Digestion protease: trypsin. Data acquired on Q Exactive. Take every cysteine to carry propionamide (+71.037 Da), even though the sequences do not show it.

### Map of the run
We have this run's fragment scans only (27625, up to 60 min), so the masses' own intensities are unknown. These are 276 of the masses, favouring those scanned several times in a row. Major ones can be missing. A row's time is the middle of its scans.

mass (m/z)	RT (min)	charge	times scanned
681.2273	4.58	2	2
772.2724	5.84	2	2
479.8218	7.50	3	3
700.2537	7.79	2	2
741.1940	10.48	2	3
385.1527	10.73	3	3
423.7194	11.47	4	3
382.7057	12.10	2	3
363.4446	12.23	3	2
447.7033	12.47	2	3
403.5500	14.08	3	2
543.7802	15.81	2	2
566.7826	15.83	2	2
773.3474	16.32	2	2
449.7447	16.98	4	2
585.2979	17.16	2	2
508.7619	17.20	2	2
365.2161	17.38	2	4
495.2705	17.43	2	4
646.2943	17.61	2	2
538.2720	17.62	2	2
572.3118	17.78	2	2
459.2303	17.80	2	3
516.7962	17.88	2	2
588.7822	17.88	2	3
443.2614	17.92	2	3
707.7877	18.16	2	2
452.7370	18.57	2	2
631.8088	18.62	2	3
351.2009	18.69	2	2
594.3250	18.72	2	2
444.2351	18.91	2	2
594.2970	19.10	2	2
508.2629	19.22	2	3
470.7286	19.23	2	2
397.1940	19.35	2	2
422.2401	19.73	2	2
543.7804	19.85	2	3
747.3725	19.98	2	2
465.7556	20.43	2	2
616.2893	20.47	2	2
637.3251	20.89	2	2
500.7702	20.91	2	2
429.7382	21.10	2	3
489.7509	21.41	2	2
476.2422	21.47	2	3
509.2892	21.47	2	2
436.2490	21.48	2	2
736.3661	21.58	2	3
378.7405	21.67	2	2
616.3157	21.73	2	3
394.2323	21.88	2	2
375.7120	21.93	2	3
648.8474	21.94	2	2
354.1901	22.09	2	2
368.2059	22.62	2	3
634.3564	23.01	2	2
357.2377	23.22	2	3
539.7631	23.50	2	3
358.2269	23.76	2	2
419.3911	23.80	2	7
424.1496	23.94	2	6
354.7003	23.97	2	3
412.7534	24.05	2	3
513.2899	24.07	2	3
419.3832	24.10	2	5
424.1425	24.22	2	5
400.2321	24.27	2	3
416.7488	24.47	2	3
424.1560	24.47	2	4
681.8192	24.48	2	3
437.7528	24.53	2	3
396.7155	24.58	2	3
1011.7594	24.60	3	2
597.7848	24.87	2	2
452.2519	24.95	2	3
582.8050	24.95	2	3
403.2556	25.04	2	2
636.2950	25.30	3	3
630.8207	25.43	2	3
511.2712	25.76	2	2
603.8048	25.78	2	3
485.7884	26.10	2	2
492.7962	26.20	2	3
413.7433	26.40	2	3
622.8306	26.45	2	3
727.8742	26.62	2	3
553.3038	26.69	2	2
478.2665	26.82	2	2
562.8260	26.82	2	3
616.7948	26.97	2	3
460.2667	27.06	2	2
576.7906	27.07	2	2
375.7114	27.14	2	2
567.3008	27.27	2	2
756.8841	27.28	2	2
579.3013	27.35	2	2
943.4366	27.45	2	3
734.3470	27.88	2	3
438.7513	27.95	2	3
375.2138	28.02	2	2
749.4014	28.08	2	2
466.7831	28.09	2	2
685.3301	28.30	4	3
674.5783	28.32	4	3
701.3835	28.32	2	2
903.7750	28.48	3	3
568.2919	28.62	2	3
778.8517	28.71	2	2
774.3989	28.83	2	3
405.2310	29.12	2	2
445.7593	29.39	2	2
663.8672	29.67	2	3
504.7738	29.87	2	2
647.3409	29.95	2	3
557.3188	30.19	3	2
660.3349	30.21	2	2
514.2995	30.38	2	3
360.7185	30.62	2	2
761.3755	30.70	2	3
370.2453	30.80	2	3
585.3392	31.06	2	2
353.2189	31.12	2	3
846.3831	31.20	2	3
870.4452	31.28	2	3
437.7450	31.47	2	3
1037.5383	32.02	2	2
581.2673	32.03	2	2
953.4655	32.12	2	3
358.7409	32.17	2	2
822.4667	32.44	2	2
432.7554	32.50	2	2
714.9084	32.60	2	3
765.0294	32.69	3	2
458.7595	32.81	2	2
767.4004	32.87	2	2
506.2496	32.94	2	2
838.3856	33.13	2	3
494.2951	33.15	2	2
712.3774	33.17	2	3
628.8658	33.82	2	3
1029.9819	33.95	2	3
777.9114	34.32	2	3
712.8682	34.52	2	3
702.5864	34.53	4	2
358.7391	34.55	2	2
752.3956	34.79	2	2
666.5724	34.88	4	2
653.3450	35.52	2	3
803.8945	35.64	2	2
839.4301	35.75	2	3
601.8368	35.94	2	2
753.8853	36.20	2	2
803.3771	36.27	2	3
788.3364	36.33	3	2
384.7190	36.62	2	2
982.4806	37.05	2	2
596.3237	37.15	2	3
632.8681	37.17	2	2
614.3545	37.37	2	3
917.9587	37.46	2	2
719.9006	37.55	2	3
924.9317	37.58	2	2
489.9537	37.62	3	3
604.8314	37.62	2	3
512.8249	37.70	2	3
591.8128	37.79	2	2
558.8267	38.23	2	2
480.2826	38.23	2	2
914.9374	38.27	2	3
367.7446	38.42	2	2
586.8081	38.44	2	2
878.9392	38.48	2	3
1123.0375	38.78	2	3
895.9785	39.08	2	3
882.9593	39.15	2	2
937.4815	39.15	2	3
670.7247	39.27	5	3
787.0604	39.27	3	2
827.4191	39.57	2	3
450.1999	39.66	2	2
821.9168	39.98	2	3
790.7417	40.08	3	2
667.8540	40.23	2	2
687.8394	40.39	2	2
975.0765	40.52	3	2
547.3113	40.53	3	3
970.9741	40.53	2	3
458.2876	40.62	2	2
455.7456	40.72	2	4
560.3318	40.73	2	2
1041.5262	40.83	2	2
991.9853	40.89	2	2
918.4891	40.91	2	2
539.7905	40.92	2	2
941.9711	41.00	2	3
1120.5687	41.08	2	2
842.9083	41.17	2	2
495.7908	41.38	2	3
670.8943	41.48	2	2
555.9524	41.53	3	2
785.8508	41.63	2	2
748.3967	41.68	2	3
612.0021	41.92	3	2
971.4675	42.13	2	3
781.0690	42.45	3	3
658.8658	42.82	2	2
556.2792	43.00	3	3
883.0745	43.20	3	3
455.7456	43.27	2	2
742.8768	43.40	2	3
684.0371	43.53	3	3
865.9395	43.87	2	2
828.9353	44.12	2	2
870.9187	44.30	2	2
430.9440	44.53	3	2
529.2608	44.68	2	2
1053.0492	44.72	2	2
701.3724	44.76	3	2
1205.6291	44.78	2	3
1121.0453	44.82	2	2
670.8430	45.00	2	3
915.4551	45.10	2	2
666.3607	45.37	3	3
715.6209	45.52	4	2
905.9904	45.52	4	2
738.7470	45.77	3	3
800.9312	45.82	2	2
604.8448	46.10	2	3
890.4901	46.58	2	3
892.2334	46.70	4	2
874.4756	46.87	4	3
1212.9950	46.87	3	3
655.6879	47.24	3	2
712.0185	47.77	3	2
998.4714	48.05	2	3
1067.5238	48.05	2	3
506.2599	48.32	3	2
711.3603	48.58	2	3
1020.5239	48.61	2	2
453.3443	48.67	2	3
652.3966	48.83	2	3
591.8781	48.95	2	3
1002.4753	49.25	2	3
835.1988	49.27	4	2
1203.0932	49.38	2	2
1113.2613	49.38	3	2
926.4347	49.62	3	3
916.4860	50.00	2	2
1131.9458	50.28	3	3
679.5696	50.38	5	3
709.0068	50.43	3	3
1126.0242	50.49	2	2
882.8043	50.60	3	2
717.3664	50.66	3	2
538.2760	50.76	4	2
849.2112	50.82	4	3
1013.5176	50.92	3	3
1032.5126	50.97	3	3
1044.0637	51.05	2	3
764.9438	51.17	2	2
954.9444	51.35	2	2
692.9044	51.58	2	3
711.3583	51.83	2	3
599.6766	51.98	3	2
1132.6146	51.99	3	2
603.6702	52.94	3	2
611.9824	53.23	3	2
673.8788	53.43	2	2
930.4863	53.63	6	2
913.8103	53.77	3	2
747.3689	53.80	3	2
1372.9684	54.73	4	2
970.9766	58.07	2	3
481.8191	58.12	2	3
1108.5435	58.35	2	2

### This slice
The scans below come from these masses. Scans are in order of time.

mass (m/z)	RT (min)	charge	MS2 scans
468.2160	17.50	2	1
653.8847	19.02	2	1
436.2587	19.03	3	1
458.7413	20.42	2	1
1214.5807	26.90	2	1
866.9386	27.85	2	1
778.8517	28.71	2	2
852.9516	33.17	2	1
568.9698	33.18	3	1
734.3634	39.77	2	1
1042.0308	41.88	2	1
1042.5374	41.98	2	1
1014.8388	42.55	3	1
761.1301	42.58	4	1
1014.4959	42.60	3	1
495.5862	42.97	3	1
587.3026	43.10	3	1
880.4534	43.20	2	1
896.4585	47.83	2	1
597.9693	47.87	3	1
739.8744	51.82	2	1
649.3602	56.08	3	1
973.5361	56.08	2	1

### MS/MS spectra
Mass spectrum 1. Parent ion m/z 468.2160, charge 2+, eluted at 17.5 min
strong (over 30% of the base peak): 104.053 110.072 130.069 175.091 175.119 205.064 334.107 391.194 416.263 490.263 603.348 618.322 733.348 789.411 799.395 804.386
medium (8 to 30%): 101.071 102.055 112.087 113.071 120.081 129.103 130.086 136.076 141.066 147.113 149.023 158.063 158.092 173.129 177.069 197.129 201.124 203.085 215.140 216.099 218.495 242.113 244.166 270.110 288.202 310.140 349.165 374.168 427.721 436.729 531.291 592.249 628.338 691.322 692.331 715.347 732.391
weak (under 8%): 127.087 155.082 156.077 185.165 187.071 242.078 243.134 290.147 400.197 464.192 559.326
Candidate peptides:
  MADSDQLR: 0.99
Peak identities: 101.071 (imm. Q), 104.053 (imm. M), 112.087 (imm. R-17), 158.092 (y1-17), 175.091 (a2), 175.119 (y1), 203.085 (b2), 288.202 (y2), 416.263 (y3), 531.291 (y4), 618.322 (y5), 715.347 (y6-18), 733.348 (y6), 804.386 (y7)

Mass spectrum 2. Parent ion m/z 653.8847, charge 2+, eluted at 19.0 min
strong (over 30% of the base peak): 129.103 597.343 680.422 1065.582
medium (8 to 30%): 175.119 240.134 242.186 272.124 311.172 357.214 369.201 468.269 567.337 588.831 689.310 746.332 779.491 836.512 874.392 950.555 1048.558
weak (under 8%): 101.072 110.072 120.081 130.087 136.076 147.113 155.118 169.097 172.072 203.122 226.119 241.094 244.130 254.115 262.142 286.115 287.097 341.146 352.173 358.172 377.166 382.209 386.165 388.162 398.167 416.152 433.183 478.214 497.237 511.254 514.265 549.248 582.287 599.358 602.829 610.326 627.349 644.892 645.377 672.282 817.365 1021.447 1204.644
Candidate peptides:
  IKDNGVIVVGHR: 0.99
Peak identities: 110.072 (imm. H), 172.072 (NG internal), 175.119 (y1), 242.186 (b2), 244.130 (KD internal), 287.097 (DNG internal), 352.173 (y3-17), 357.214 (b3), 358.172 (KDN internal), 369.201 (y3), 386.165 (DNGV internal), 468.269 (y4), 511.254 (b5-17), 567.337 (y5), 588.831 (y11-17^2), 597.343 (y11^2), 610.326 (b6-17), 627.349 (b6), 645.377 (precursor-17^2), 680.422 (y6), 779.491 (y7), 836.512 (y8), 950.555 (y9), 1048.558 (y10-17), 1065.582 (y10)

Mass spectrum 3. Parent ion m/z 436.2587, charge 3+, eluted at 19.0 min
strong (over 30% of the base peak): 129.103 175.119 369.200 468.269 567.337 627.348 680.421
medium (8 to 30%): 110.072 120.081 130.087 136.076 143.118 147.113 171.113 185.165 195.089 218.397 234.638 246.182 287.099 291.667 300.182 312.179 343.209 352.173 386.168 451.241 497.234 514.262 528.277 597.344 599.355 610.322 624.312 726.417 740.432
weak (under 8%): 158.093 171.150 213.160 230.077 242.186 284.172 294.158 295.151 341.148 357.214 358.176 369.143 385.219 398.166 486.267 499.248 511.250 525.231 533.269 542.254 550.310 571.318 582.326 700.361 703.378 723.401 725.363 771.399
Same neutral mass as scan 2, at another charge and at about the same time. Recurring here: scan 2's b3, b6, y1, y3, y4, y5, y6 and y11^2.
Candidate peptides:
  IKDNGVIVVGHR: 0.99
Peak identities: 110.072 (imm. H), 158.093 (y1-17), 175.119 (y1), 185.165 (VI-28 internal), 195.089 (GH internal), 213.160 (VI internal), 230.077 (DN internal), 234.638 (y4^2), 242.186 (b2), 284.172 (y5^2), 287.099 (DNG internal), 294.158 (VGH internal), 295.151 (y2-17), 312.179 (y2), 352.173 (y3-17), 357.214 (b3), 358.176 (KDN internal), 369.200 (y3), 386.168 (DNGV internal), 451.241 (y4-17), 468.269 (y4), 511.250 (b5-17), 528.277 (b5), 550.310 (y5-17), 567.337 (y5), 597.344 (y11^2), 599.355 (a6), 610.322 (b6-17), 627.348 (b6), 680.421 (y6), 723.401 (b7-17), 740.432 (b7)

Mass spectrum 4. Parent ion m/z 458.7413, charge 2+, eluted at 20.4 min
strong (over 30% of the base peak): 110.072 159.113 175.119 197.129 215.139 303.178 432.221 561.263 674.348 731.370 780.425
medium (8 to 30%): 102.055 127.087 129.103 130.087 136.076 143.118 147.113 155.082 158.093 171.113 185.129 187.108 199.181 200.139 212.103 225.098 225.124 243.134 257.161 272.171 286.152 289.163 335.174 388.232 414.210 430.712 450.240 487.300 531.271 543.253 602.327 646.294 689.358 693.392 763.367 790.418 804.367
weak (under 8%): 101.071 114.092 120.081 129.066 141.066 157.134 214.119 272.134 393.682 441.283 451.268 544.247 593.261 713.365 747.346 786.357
Candidate peptides:
  ELLEEQR: 0.98
Peak identities: 101.071 (imm. Q), 102.055 (a1), 158.093 (y1-17), 175.119 (y1), 215.139 (a2), 225.124 (b2-18), 243.134 (b2), 286.152 (y2-17), 303.178 (y2), 414.210 (y3-18), 432.221 (y3), 543.253 (y4-18), 561.263 (y4), 674.348 (y5)
Probable second peptide in the scan: GPGLEEGMK, charge 2, m/z 459.22; its peaks: 147.113 (y1), 155.082 (b2), 212.103 (b3), 335.174 (y3), 593.261 (y5), 763.367 (y7)

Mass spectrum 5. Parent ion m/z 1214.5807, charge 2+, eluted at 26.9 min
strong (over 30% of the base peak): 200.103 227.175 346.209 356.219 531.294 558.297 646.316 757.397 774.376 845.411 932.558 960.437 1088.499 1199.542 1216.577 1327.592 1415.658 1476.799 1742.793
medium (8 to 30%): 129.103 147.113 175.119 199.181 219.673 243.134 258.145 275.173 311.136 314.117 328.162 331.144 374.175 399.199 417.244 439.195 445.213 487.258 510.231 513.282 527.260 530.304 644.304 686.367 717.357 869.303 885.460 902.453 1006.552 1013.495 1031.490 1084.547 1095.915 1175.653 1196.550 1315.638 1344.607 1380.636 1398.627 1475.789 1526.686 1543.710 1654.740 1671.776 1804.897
Candidate peptides:
  LLEMAQAQQAQQGADAGADNAAQK: 0.99
Peak identities: 129.103 (y1-18), 147.113 (y1), 199.181 (a2), 200.103 (AQ internal), 227.175 (b2), 243.134 (LE internal), 258.145 (y2-17), 275.173 (y2), 328.162 (QAQ internal), 331.144 (MAQ internal), 346.209 (y3), 356.219 (b3), 374.175 (LEM internal), 399.199 (AQAQ internal), 417.244 (y4), 445.213 (LEMA internal), 487.258 (b4), 530.304 (a5), 531.294 (y5), 558.297 (b5), 646.316 (y6), 686.367 (b6), 717.357 (y7), 757.397 (b7), 774.376 (y8), 845.411 (y9), 885.460 (b8), 960.437 (y10), 1013.495 (b9), 1031.490 (y11), 1084.547 (b10), 1088.499 (y12), 1199.542 (y13-17), 1216.577 (y13), 1327.592 (y14-17), 1344.607 (y14), 1398.627 (y15-17), 1415.658 (y15), 1526.686 (y16-17), 1543.710 (y16), 1654.740 (y17-17), 1671.776 (y17), 1742.793 (y18)

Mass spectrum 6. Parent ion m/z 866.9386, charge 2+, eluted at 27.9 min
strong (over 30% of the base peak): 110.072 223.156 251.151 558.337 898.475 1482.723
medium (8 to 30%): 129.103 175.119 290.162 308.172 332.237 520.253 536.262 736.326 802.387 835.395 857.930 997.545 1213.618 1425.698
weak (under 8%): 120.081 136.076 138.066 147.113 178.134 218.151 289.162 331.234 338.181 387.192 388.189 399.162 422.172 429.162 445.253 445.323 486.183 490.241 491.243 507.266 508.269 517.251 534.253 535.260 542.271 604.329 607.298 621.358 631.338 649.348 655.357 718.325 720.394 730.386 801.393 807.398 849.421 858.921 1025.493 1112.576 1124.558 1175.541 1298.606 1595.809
Candidate peptides:
  HLGPDTDVPAGDIGVGGR: 0.99
Peak identities: 110.072 (imm. H), 175.119 (y1), 223.156 (a2), 251.151 (b2), 289.162 (y3), 290.162 (b3-18), 308.172 (b3), 429.162 (PDTD internal), 445.253 (y5), 520.253 (b5), 558.337 (y6), 655.357 (y7-18), 730.386 (y8), 736.326 (b7), 807.398 (a8), 835.395 (b8), 857.930 (precursor-18^2), 898.475 (y10), 997.545 (y11), 1112.576 (y12), 1175.541 (b12), 1213.618 (y13), 1425.698 (y15), 1482.723 (y16), 1595.809 (y17)

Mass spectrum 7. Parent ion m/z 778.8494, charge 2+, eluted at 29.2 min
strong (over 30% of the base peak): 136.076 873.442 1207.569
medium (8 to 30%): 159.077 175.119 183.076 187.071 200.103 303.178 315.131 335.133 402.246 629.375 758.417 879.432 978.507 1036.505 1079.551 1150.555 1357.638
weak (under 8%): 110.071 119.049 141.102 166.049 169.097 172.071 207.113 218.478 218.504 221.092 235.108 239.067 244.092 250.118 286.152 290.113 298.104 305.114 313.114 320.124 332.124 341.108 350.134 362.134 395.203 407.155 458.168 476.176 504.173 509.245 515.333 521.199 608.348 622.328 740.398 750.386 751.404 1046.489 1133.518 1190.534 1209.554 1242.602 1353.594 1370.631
Candidate peptides:
  DAYGNYDENLVQR: 0.99
Peak identities: 136.076 (imm. Y), 159.077 (a2), 172.071 (GN internal), 175.119 (y1), 187.071 (b2), 207.113 (AY-28 internal), 221.092 (YG internal), 235.108 (AY internal), 244.092 (EN internal), 286.152 (y2-17), 303.178 (y2), 332.124 (b3-18), 335.133 (YGN internal), 350.134 (b3), 402.246 (y3), 407.155 (b4), 504.173 (b5-17), 515.333 (y4), 521.199 (b5), 629.375 (y5), 740.398 (y6-18), 758.417 (y6), 873.442 (y7), 1036.505 (y8), 1133.518 (y9-17), 1150.555 (y9), 1190.534 (y10-17), 1207.569 (y10), 1370.631 (y11)

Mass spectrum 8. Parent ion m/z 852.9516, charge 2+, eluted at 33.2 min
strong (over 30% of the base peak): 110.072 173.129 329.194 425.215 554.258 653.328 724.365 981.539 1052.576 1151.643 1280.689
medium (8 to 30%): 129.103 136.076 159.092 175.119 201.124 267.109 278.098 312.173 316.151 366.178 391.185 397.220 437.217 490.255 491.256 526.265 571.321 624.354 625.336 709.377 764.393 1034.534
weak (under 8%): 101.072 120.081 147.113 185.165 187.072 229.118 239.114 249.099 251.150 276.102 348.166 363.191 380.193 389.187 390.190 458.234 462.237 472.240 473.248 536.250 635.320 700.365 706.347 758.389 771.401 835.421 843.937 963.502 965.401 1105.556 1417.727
Candidate peptides:
  SSLHEVAPLAEIEPGR: 0.99
Peak identities: 110.072 (imm. H), 173.129 (SL-28 internal), 175.119 (y1), 201.124 (SL internal), 229.118 (EV internal), 239.114 (HE-28 internal), 249.099 (HE-18 internal), 251.150 (LH internal), 267.109 (HE internal), 329.194 (y3), 348.166 (HEV-18 internal), 366.178 (HEV internal), 380.193 (LHE internal), 397.220 (a4), 425.215 (b4), 437.217 (HEVA internal), 458.234 (y4), 526.265 (a5), 536.250 (b5-18), 554.258 (b5), 571.321 (y5), 625.336 (a6), 635.320 (b6-18), 653.328 (b6), 700.365 (y6), 706.347 (b7-18), 709.377 (y13^2), 724.365 (b7), 771.401 (y7), 981.539 (y9), 1052.576 (y10), 1151.643 (y11), 1280.689 (y12)

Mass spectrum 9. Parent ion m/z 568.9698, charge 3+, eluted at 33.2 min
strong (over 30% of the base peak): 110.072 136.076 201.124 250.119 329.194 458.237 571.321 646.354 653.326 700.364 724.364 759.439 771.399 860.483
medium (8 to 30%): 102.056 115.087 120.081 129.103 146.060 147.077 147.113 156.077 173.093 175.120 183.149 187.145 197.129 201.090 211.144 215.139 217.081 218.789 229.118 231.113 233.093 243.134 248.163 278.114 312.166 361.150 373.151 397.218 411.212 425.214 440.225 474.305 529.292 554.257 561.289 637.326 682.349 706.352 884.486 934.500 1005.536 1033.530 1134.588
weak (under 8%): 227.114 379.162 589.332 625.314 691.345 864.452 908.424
Same neutral mass as scan 8, in a different charge state and at about the same time. Recurring here: that scan's b6, b7, y1, y3, y4, y5, y6 and y7.
Candidate peptides:
  SSLHEVAPLAEIEPGR: 0.99
Peak identities: 102.056 (imm. E), 110.072 (imm. H), 147.077 (a2), 173.093 (AE-28 internal), 175.120 (y1), 183.149 (PL-28 internal), 201.090 (AE internal), 201.124 (SL internal), 211.144 (PL internal), 215.139 (EI-28 internal), 229.118 (EV internal), 243.134 (EI internal), 312.166 (y3-17), 329.194 (y3), 397.218 (a4), 411.212 (b8^2), 425.214 (b4), 440.225 (y4-18), 458.237 (y4), 554.257 (b5), 571.321 (y5), 653.326 (b6), 682.349 (y6-18), 700.364 (y6), 706.352 (b7-18), 724.364 (b7), 771.399 (y7), 884.486 (y8), 934.500 (b9), 1005.536 (b10), 1134.588 (b11)

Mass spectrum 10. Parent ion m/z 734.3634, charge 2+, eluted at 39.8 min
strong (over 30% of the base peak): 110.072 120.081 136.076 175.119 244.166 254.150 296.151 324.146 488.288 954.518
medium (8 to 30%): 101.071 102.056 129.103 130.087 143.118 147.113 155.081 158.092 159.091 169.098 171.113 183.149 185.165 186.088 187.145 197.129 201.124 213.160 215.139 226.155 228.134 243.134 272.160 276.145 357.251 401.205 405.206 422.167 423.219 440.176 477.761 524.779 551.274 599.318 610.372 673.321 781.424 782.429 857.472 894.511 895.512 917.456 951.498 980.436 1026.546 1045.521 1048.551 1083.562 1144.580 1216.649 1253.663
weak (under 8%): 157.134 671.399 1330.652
Candidate peptides:
  HWVQWQDPFPK: 0.99
Peak identities: 101.071 (imm. Q), 110.072 (imm. H), 120.081 (imm. F), 129.103 (y1-18), 130.087 (y1-17), 147.113 (y1), 159.091 (imm. W), 226.155 (y2-18), 244.166 (y2), 296.151 (a2), 324.146 (b2), 405.206 (b3-18), 423.219 (b3), 488.288 (y4), 551.274 (b4), 917.456 (y7), 980.436 (b7), 1045.521 (y8), 1144.580 (y9), 1330.652 (y10)

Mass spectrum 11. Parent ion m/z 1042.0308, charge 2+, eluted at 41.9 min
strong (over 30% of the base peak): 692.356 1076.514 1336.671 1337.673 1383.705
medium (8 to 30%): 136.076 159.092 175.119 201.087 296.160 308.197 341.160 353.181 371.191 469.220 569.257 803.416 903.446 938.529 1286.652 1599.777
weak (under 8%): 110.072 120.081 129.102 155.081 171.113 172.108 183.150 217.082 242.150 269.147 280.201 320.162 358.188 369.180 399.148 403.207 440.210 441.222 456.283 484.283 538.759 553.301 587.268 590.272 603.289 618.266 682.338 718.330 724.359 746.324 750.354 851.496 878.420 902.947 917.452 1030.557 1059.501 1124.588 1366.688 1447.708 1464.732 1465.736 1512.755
Candidate peptides:
  EALGLSEPPIPTQFAENNR: 0.50
  EALGLSEPPLPTQFAENNR: 0.50
Peak identities (top candidate): 120.081 (imm. F), 171.113 (LG internal), 175.119 (y1), 201.087 (b2), 217.082 (SE internal), 242.150 (ALG internal), 296.160 (b3-18), 308.197 (PPI internal), 353.181 (b4-18), 371.191 (b4), 403.207 (y3), 456.283 (a5), 484.283 (b5), 538.759 (y9^2), 553.301 (b6-18), 603.289 (y5), 682.338 (b7-18), 692.356 (y12^2), 750.354 (y6), 878.420 (y7), 1076.514 (y9), 1286.652 (y11), 1366.688 (y12-17), 1383.705 (y12), 1512.755 (y13), 1599.777 (y14)

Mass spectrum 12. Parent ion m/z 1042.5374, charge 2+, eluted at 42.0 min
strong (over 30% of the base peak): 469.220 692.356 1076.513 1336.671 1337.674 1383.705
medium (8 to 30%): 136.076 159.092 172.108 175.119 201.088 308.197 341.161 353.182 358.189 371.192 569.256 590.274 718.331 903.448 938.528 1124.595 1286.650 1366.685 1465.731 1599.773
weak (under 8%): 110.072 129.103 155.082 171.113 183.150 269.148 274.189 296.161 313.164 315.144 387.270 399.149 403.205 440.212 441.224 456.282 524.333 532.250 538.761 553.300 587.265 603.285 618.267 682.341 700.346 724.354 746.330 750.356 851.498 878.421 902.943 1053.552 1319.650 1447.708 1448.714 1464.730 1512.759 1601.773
Candidate peptides:
  EALGLSEPPIPTQFAENNR at M+1: 0.45
  EALGLSEPPLPTQFAENNR at M+1: 0.45
Peak identities (top candidate): 171.113 (LG internal), 175.119 (y1), 201.088 (b2), 296.161 (b3-18), 308.197 (PPI internal), 353.182 (b4-18), 371.192 (b4), 403.205 (y3), 532.250 (y4), 538.761 (y9^2), 553.300 (b6-18), 603.285 (y5), 682.341 (b7-18), 692.356 (y12^2), 700.346 (b7), 750.356 (y6), 878.421 (y7), 1076.513 (y9), 1286.650 (y11), 1366.685 (y12-17), 1383.705 (y12), 1512.759 (y13), 1599.773 (y14)

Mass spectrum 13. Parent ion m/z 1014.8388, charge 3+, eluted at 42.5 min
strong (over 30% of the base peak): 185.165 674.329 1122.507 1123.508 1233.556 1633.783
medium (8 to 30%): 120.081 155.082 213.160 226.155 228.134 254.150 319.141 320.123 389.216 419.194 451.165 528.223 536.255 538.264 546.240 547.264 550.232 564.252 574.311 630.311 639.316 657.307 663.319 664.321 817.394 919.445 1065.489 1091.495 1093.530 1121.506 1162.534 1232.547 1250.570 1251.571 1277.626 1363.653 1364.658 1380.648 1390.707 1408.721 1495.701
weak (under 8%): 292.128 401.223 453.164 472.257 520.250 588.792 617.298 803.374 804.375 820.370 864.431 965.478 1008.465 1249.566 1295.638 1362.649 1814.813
Candidate peptides:
  VQSGIHGNATQTTIPGVFAAGDVMDHVYR at M+1: 0.90
Peak identities: 120.081 (imm. F), 228.134 (b2), 254.150 (PGV internal), 389.216 (VFAA internal), 472.257 (PGVFA internal), 538.264 (b11-18^2), 574.311 (y4), 588.792 (b12-18^2), 639.316 (b13-18^2), 817.394 (y15^2), 820.370 (y6), 864.431 (b9), 919.445 (y7), 965.478 (b10), 1091.495 (y9), 1093.530 (b11), 1162.534 (y10), 1233.556 (y11), 1277.626 (b13-18), 1295.638 (b13), 1380.648 (y12), 1390.707 (b14-18), 1408.721 (b14), 1633.783 (y15)

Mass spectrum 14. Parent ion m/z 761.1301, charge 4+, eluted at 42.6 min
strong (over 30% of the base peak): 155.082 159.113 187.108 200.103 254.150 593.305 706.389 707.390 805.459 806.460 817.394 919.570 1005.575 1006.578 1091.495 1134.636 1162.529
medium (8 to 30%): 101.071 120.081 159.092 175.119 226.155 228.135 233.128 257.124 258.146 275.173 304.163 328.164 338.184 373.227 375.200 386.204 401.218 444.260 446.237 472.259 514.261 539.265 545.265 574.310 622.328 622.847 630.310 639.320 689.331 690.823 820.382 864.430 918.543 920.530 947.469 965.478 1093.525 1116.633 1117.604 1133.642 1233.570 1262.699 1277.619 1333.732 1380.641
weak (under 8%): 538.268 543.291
Candidate peptides:
  VQSGIHGNATQTTIPGVFAAGDVMDHVYR: 0.99
Peak identities: 101.071 (imm. Q), 120.081 (imm. F), 175.119 (y1), 200.103 (AAG internal), 228.135 (b2), 254.150 (PGV internal), 258.146 (SGI internal), 304.163 (GVF internal), 338.184 (y2), 375.200 (GVFA internal), 386.204 (QSGI internal), 401.218 (PGVF internal), 472.259 (PGVFA internal), 538.268 (b11-18^2), 543.291 (PGVFAA internal), 545.265 (y15^3), 574.310 (y4), 622.328 (b6), 639.320 (b13-18^2), 689.331 (y5), 690.823 (y12^2), 817.394 (y15^2), 820.382 (y6), 864.430 (b9), 947.469 (b10-18), 965.478 (b10), 1091.495 (y9), 1093.525 (b11), 1162.529 (y10), 1233.570 (y11), 1277.619 (b13-18), 1380.641 (y12)

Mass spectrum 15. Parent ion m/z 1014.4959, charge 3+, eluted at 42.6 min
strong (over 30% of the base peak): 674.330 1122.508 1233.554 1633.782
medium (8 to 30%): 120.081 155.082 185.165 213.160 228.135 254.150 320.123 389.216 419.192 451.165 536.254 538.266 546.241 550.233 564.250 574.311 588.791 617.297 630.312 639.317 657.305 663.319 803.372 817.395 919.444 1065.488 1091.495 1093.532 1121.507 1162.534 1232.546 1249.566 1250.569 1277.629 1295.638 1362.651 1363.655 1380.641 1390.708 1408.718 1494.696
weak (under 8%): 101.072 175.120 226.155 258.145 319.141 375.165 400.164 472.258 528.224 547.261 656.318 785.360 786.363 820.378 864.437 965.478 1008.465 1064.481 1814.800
Same neutral mass as scan 14, at another charge and at about the same time. The peaks in common include scan 14's b11, y1, y4, y6, y9, y10, y12 and y15^2.
Candidate peptides:
  VQSGIHGNATQTTIPGVFAAGDVMDHVYR: 0.90
Peak identities: 101.072 (imm. Q), 120.081 (imm. F), 175.120 (y1), 228.135 (b2), 254.150 (PGV internal), 258.145 (SGI internal), 472.258 (PGVFA internal), 538.266 (b11-18^2), 574.311 (y4), 588.791 (b12-18^2), 639.317 (b13-18^2), 817.395 (y15^2), 820.378 (y6), 864.437 (b9), 919.444 (y7), 965.478 (b10), 1091.495 (y9), 1093.532 (b11), 1162.534 (y10), 1277.629 (b13-18), 1295.638 (b13), 1380.641 (y12), 1390.708 (b14-18), 1408.718 (b14), 1633.782 (y15)

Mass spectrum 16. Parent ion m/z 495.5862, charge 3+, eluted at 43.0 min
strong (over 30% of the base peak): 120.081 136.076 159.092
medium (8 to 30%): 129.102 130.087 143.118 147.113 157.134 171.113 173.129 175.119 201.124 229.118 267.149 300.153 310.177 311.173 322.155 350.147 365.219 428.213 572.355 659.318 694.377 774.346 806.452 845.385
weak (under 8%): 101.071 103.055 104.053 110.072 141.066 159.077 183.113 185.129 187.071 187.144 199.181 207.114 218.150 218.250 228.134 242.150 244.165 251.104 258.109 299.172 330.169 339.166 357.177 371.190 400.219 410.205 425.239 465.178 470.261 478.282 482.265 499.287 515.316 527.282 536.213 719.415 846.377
Candidate peptides:
  VAVEAGIADYWYK: 0.99
Peak identities: 129.102 (y1-18), 130.087 (y1-17), 136.076 (imm. Y), 143.118 (a2), 147.113 (y1), 159.092 (imm. W), 171.113 (b2), 242.150 (AGI internal), 258.109 (EAG internal), 300.153 (AVE internal), 310.177 (y2), 357.177 (VEAG internal), 371.190 (AVEA internal), 465.178 (DYW internal), 470.261 (b5), 499.287 (a6), 527.282 (b6), 536.213 (ADYW internal), 659.318 (y4), 774.346 (y5), 845.385 (y6)

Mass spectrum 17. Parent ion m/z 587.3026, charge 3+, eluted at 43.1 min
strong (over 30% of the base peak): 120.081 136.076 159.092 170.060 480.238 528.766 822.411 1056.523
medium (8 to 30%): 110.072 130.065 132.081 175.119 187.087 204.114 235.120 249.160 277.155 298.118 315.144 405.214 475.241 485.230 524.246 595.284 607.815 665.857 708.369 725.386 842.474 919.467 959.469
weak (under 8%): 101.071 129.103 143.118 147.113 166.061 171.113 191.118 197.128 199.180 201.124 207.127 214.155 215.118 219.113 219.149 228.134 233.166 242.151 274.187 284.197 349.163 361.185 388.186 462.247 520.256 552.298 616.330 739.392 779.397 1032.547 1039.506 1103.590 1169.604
Candidate peptides:
  WQLYIPHNLAYGER: 0.99
Peak identities: 101.071 (imm. Q), 110.072 (imm. H), 136.076 (imm. Y), 159.092 (imm. W), 175.119 (y1), 214.155 (QL-28 internal), 228.134 (NL internal), 235.120 (PH internal), 242.151 (QL internal), 249.160 (LY-28 internal), 277.155 (LY internal), 298.118 (b2-17), 315.144 (b2), 349.163 (PHN internal), 361.185 (y3), 405.214 (QLY internal), 462.247 (IPHN internal), 480.238 (y8^2), 520.256 (y9-17^2), 524.246 (y4), 528.766 (y9^2), 595.284 (y5), 708.369 (y6), 822.411 (y7), 959.469 (y8), 1056.523 (y9), 1169.604 (y10)

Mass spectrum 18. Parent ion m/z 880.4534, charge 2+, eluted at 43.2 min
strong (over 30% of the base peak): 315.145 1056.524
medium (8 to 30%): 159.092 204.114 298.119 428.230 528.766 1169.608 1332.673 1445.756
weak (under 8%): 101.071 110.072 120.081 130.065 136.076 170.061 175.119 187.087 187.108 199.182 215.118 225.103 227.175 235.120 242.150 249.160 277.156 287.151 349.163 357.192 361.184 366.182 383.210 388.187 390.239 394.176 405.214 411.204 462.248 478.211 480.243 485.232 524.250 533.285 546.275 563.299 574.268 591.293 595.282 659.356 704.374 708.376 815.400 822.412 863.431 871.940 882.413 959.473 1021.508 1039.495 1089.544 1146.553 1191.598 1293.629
The same neutral mass as scan 17, in a different charge state and at about the same time. Recurring here: scan 17's y4, y5, y7, y8, y8^2, y9, y9^2 and y10.
Candidate peptides:
  WQLYIPHNLAYGER: 0.99
Peak identities: 101.071 (imm. Q), 110.072 (imm. H), 136.076 (imm. Y), 159.092 (imm. W), 175.119 (y1), 235.120 (PH internal), 242.150 (QL internal), 249.160 (LY-28 internal), 277.156 (LY internal), 287.151 (a2), 298.119 (b2-17), 315.145 (b2), 349.163 (PHN internal), 361.184 (y3), 390.239 (LYI internal), 405.214 (QLY internal), 411.204 (b3-17), 428.230 (b3), 462.248 (IPHN internal), 480.243 (y8^2), 524.250 (y4), 528.766 (y9^2), 533.285 (PHNLA internal), 563.299 (a4), 574.268 (b4-17), 591.293 (b4), 595.282 (y5), 704.374 (b5), 822.412 (y7), 871.940 (precursor-17^2), 959.473 (y8), 1039.495 (y9-17), 1056.524 (y9), 1169.608 (y10), 1332.673 (y11), 1445.756 (y12)

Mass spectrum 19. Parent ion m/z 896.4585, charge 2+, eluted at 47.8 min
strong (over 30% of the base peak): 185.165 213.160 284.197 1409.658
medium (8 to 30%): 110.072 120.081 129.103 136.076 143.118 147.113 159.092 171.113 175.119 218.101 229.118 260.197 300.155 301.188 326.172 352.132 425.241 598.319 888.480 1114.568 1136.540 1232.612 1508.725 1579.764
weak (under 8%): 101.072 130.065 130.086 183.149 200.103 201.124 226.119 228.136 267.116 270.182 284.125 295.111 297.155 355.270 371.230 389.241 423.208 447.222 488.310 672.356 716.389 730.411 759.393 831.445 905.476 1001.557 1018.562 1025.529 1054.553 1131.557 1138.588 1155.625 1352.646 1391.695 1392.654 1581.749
Candidate peptides:
  MYGVWHLTEQWTLK: 0.85
  anything else: 0.15
Peak identities: 101.072 (imm. Q), 110.072 (imm. H), 129.103 (y1-18), 130.086 (y1-17), 136.076 (imm. Y), 147.113 (y1), 159.092 (imm. W), 260.197 (y2), 267.116 (a2), 295.111 (b2), 352.132 (b3), 905.476 (y7), 1018.562 (y8), 1138.588 (y9-17), 1155.625 (y9)

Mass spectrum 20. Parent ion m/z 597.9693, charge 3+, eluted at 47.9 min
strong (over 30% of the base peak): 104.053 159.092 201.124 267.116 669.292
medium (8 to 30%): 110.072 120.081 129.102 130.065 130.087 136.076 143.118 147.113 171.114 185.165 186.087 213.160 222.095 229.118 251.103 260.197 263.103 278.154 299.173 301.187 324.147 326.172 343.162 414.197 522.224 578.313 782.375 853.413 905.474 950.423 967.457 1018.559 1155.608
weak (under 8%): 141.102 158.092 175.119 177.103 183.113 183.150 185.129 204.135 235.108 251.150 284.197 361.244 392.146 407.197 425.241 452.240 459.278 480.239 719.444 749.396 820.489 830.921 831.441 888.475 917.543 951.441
Same neutral mass as scan 19, at another charge and at about the same time. Recurring here: that scan's y1, y2, y7, y8 and y9.
Candidate peptides:
  MYGVWHLTEQWTLK: 0.99
Peak identities: 104.053 (imm. M), 110.072 (imm. H), 129.102 (y1-18), 130.087 (y1-17), 136.076 (imm. Y), 147.113 (y1), 159.092 (imm. W), 260.197 (y2), 267.116 (a2), 361.244 (y3), 480.239 (GVWH internal), 578.313 (y9^2), 749.396 (y12^2), 830.921 (y13^2), 905.474 (y7), 1018.559 (y8), 1155.608 (y9)
Probable second peptide in the scan: DINAIFDEMK, charge 2, m/z 598.29; its peaks: 229.118 (b2), 278.154 (y2), 343.162 (b3), 407.197 (y3), 414.197 (b4), 522.224 (y4), 669.292 (y5), 782.375 (y6), 853.413 (y7), 967.457 (y8)

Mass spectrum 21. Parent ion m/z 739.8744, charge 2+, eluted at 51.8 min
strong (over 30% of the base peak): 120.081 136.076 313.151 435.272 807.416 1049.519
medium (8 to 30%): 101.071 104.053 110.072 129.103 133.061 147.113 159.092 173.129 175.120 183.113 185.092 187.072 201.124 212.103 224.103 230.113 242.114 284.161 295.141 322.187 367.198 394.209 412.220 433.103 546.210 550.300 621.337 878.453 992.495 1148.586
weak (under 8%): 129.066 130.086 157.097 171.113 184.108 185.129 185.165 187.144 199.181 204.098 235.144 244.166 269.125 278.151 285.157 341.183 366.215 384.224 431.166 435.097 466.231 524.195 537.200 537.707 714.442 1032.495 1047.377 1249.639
Candidate peptides:
  AGTTVGNAWADLFR: 0.99
Peak identities: 101.071 (a2), 120.081 (imm. F), 129.066 (b2), 129.103 (VG-28 internal), 157.097 (VG internal), 159.092 (imm. W), 173.129 (TV-28 internal), 175.120 (y1), 183.113 (TV-18 internal), 187.072 (AD internal), 201.124 (TV internal), 212.103 (b3-18), 230.113 (b3), 313.151 (b4-18), 322.187 (y2), 412.220 (b5-18), 435.272 (y3), 550.300 (y4), 621.337 (y5), 807.416 (y6), 878.453 (y7), 992.495 (y8), 1032.495 (y9-17), 1049.519 (y9), 1148.586 (y10), 1249.639 (y11)

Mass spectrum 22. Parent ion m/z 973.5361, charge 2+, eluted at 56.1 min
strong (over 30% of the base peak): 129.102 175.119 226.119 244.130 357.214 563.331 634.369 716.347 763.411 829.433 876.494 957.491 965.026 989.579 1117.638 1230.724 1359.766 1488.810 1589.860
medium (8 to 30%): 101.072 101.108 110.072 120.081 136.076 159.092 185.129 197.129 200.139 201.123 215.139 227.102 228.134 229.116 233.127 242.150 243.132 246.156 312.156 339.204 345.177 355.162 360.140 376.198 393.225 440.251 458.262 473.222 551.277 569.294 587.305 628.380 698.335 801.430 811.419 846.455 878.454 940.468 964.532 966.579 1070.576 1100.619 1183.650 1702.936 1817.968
Candidate peptides:
  KDLTEELQILEAGLFAR: 0.99
Peak identities: 101.072 (imm. Q), 101.108 (a1), 120.081 (imm. F), 175.119 (y1), 197.129 (LT-18 internal), 215.139 (LT internal), 226.119 (b2-18), 227.102 (b2-17), 242.150 (LQ internal), 243.132 (EL internal), 244.130 (b2), 246.156 (y2), 339.204 (b3-18), 357.214 (b3), 360.140 (TEE internal), 376.198 (y3-17), 393.225 (y3), 440.251 (b4-18), 458.262 (b4), 473.222 (LTEE internal), 563.331 (y5), 569.294 (b5-18), 587.305 (b5), 634.369 (y6), 698.335 (b6-18), 716.347 (b6), 763.411 (y7), 811.419 (b7-18), 829.433 (b7), 876.494 (y8), 940.468 (b8-17), 957.491 (b8), 964.532 (precursor-18^2), 965.026 (precursor-17^2), 989.579 (y9), 1070.576 (b9), 1100.619 (y10-17), 1117.638 (y10), 1183.650 (b10), 1230.724 (y11), 1359.766 (y12), 1488.810 (y13), 1589.860 (y14), 1702.936 (y15), 1817.968 (y16)

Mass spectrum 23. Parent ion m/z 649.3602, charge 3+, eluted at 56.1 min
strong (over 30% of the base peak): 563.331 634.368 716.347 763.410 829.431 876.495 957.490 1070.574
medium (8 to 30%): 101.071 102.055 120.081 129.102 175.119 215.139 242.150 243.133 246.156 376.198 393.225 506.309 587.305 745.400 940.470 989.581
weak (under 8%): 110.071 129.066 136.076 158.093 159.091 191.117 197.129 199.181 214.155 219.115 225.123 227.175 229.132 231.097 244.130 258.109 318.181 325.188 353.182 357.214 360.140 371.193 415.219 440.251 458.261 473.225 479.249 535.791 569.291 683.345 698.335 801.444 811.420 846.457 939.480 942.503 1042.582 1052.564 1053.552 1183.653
The same neutral mass as scan 22, at another charge and at about the same time. The peaks in common include scan 22's y1, y2, y3, y5, y6, y7, y8 and y9.
Candidate peptides:
  KDLTEELQILEAGLFAR: 0.99
Peak identities: 101.071 (imm. Q), 102.055 (imm. E), 120.081 (imm. F), 129.066 (AG internal), 158.093 (y1-17), 175.119 (y1), 191.117 (FA-28 internal), 197.129 (LT-18 internal), 199.181 (IL-28 internal), 214.155 (LQ-28 internal), 215.139 (LT internal), 219.115 (FA internal), 225.123 (EL-18 internal), 227.175 (IL internal), 229.132 (y2-17), 231.097 (TE internal), 242.150 (LQ internal), 243.133 (EL internal), 244.130 (b2), 246.156 (y2), 258.109 (EAG internal), 318.181 (GLF internal), 353.182 (ELQ-18 internal), 357.214 (b3), 360.140 (TEE internal), 371.193 (ELQ internal), 376.198 (y3-17), 393.225 (y3), 415.219 (b7^2), 440.251 (b4-18), 458.261 (b4), 473.225 (LTEE internal), 479.249 (b8^2), 506.309 (y4), 535.791 (b9^2), 563.331 (y5), 569.291 (b5-18), 587.305 (b5), 634.368 (y6), 698.335 (b6-18), 716.347 (b6), 745.400 (y7-18), 763.410 (y7), 811.420 (b7-18), 829.431 (b7), 876.495 (y8), 939.480 (b8-18), 940.470 (b8-17), 957.490 (b8), 989.581 (y9), 1042.582 (a9), 1052.564 (b9-18), 1053.552 (b9-17), 1070.574 (b9), 1183.653 (b10)

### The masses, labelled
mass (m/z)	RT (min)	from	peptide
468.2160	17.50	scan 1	MADSDQLR
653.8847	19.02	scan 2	IKDNGVIVVGHR
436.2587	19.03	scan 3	IKDNGVIVVGHR
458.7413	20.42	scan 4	ELLEEQR
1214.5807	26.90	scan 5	LLEMAQAQQAQQGADAGADNAAQK
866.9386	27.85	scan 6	HLGPDTDVPAGDIGVGGR
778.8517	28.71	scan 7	DAYGNYDENLVQR
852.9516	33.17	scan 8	SSLHEVAPLAEIEPGR
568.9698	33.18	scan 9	SSLHEVAPLAEIEPGR
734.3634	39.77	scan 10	HWVQWQDPFPK
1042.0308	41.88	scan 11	EALGLSEPPIPTQFAENNR (I or L uncertain)
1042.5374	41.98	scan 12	EALGLSEPPIPTQFAENNR at M+1 (I or L uncertain)
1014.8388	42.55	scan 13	VQSGIHGNATQTTIPGVFAAGDVMDHVYR at M+1
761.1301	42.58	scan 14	VQSGIHGNATQTTIPGVFAAGDVMDHVYR
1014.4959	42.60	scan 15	VQSGIHGNATQTTIPGVFAAGDVMDHVYR
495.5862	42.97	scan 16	VAVEAGIADYWYK
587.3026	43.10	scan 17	WQLYIPHNLAYGER
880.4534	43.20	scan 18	WQLYIPHNLAYGER
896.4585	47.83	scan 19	MYGVWHLTEQWTLK
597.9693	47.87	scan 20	MYGVWHLTEQWTLK
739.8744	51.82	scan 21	AGTTVGNAWADLFR
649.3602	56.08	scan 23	KDLTEELQILEAGLFAR
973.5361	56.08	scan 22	KDLTEELQILEAGLFAR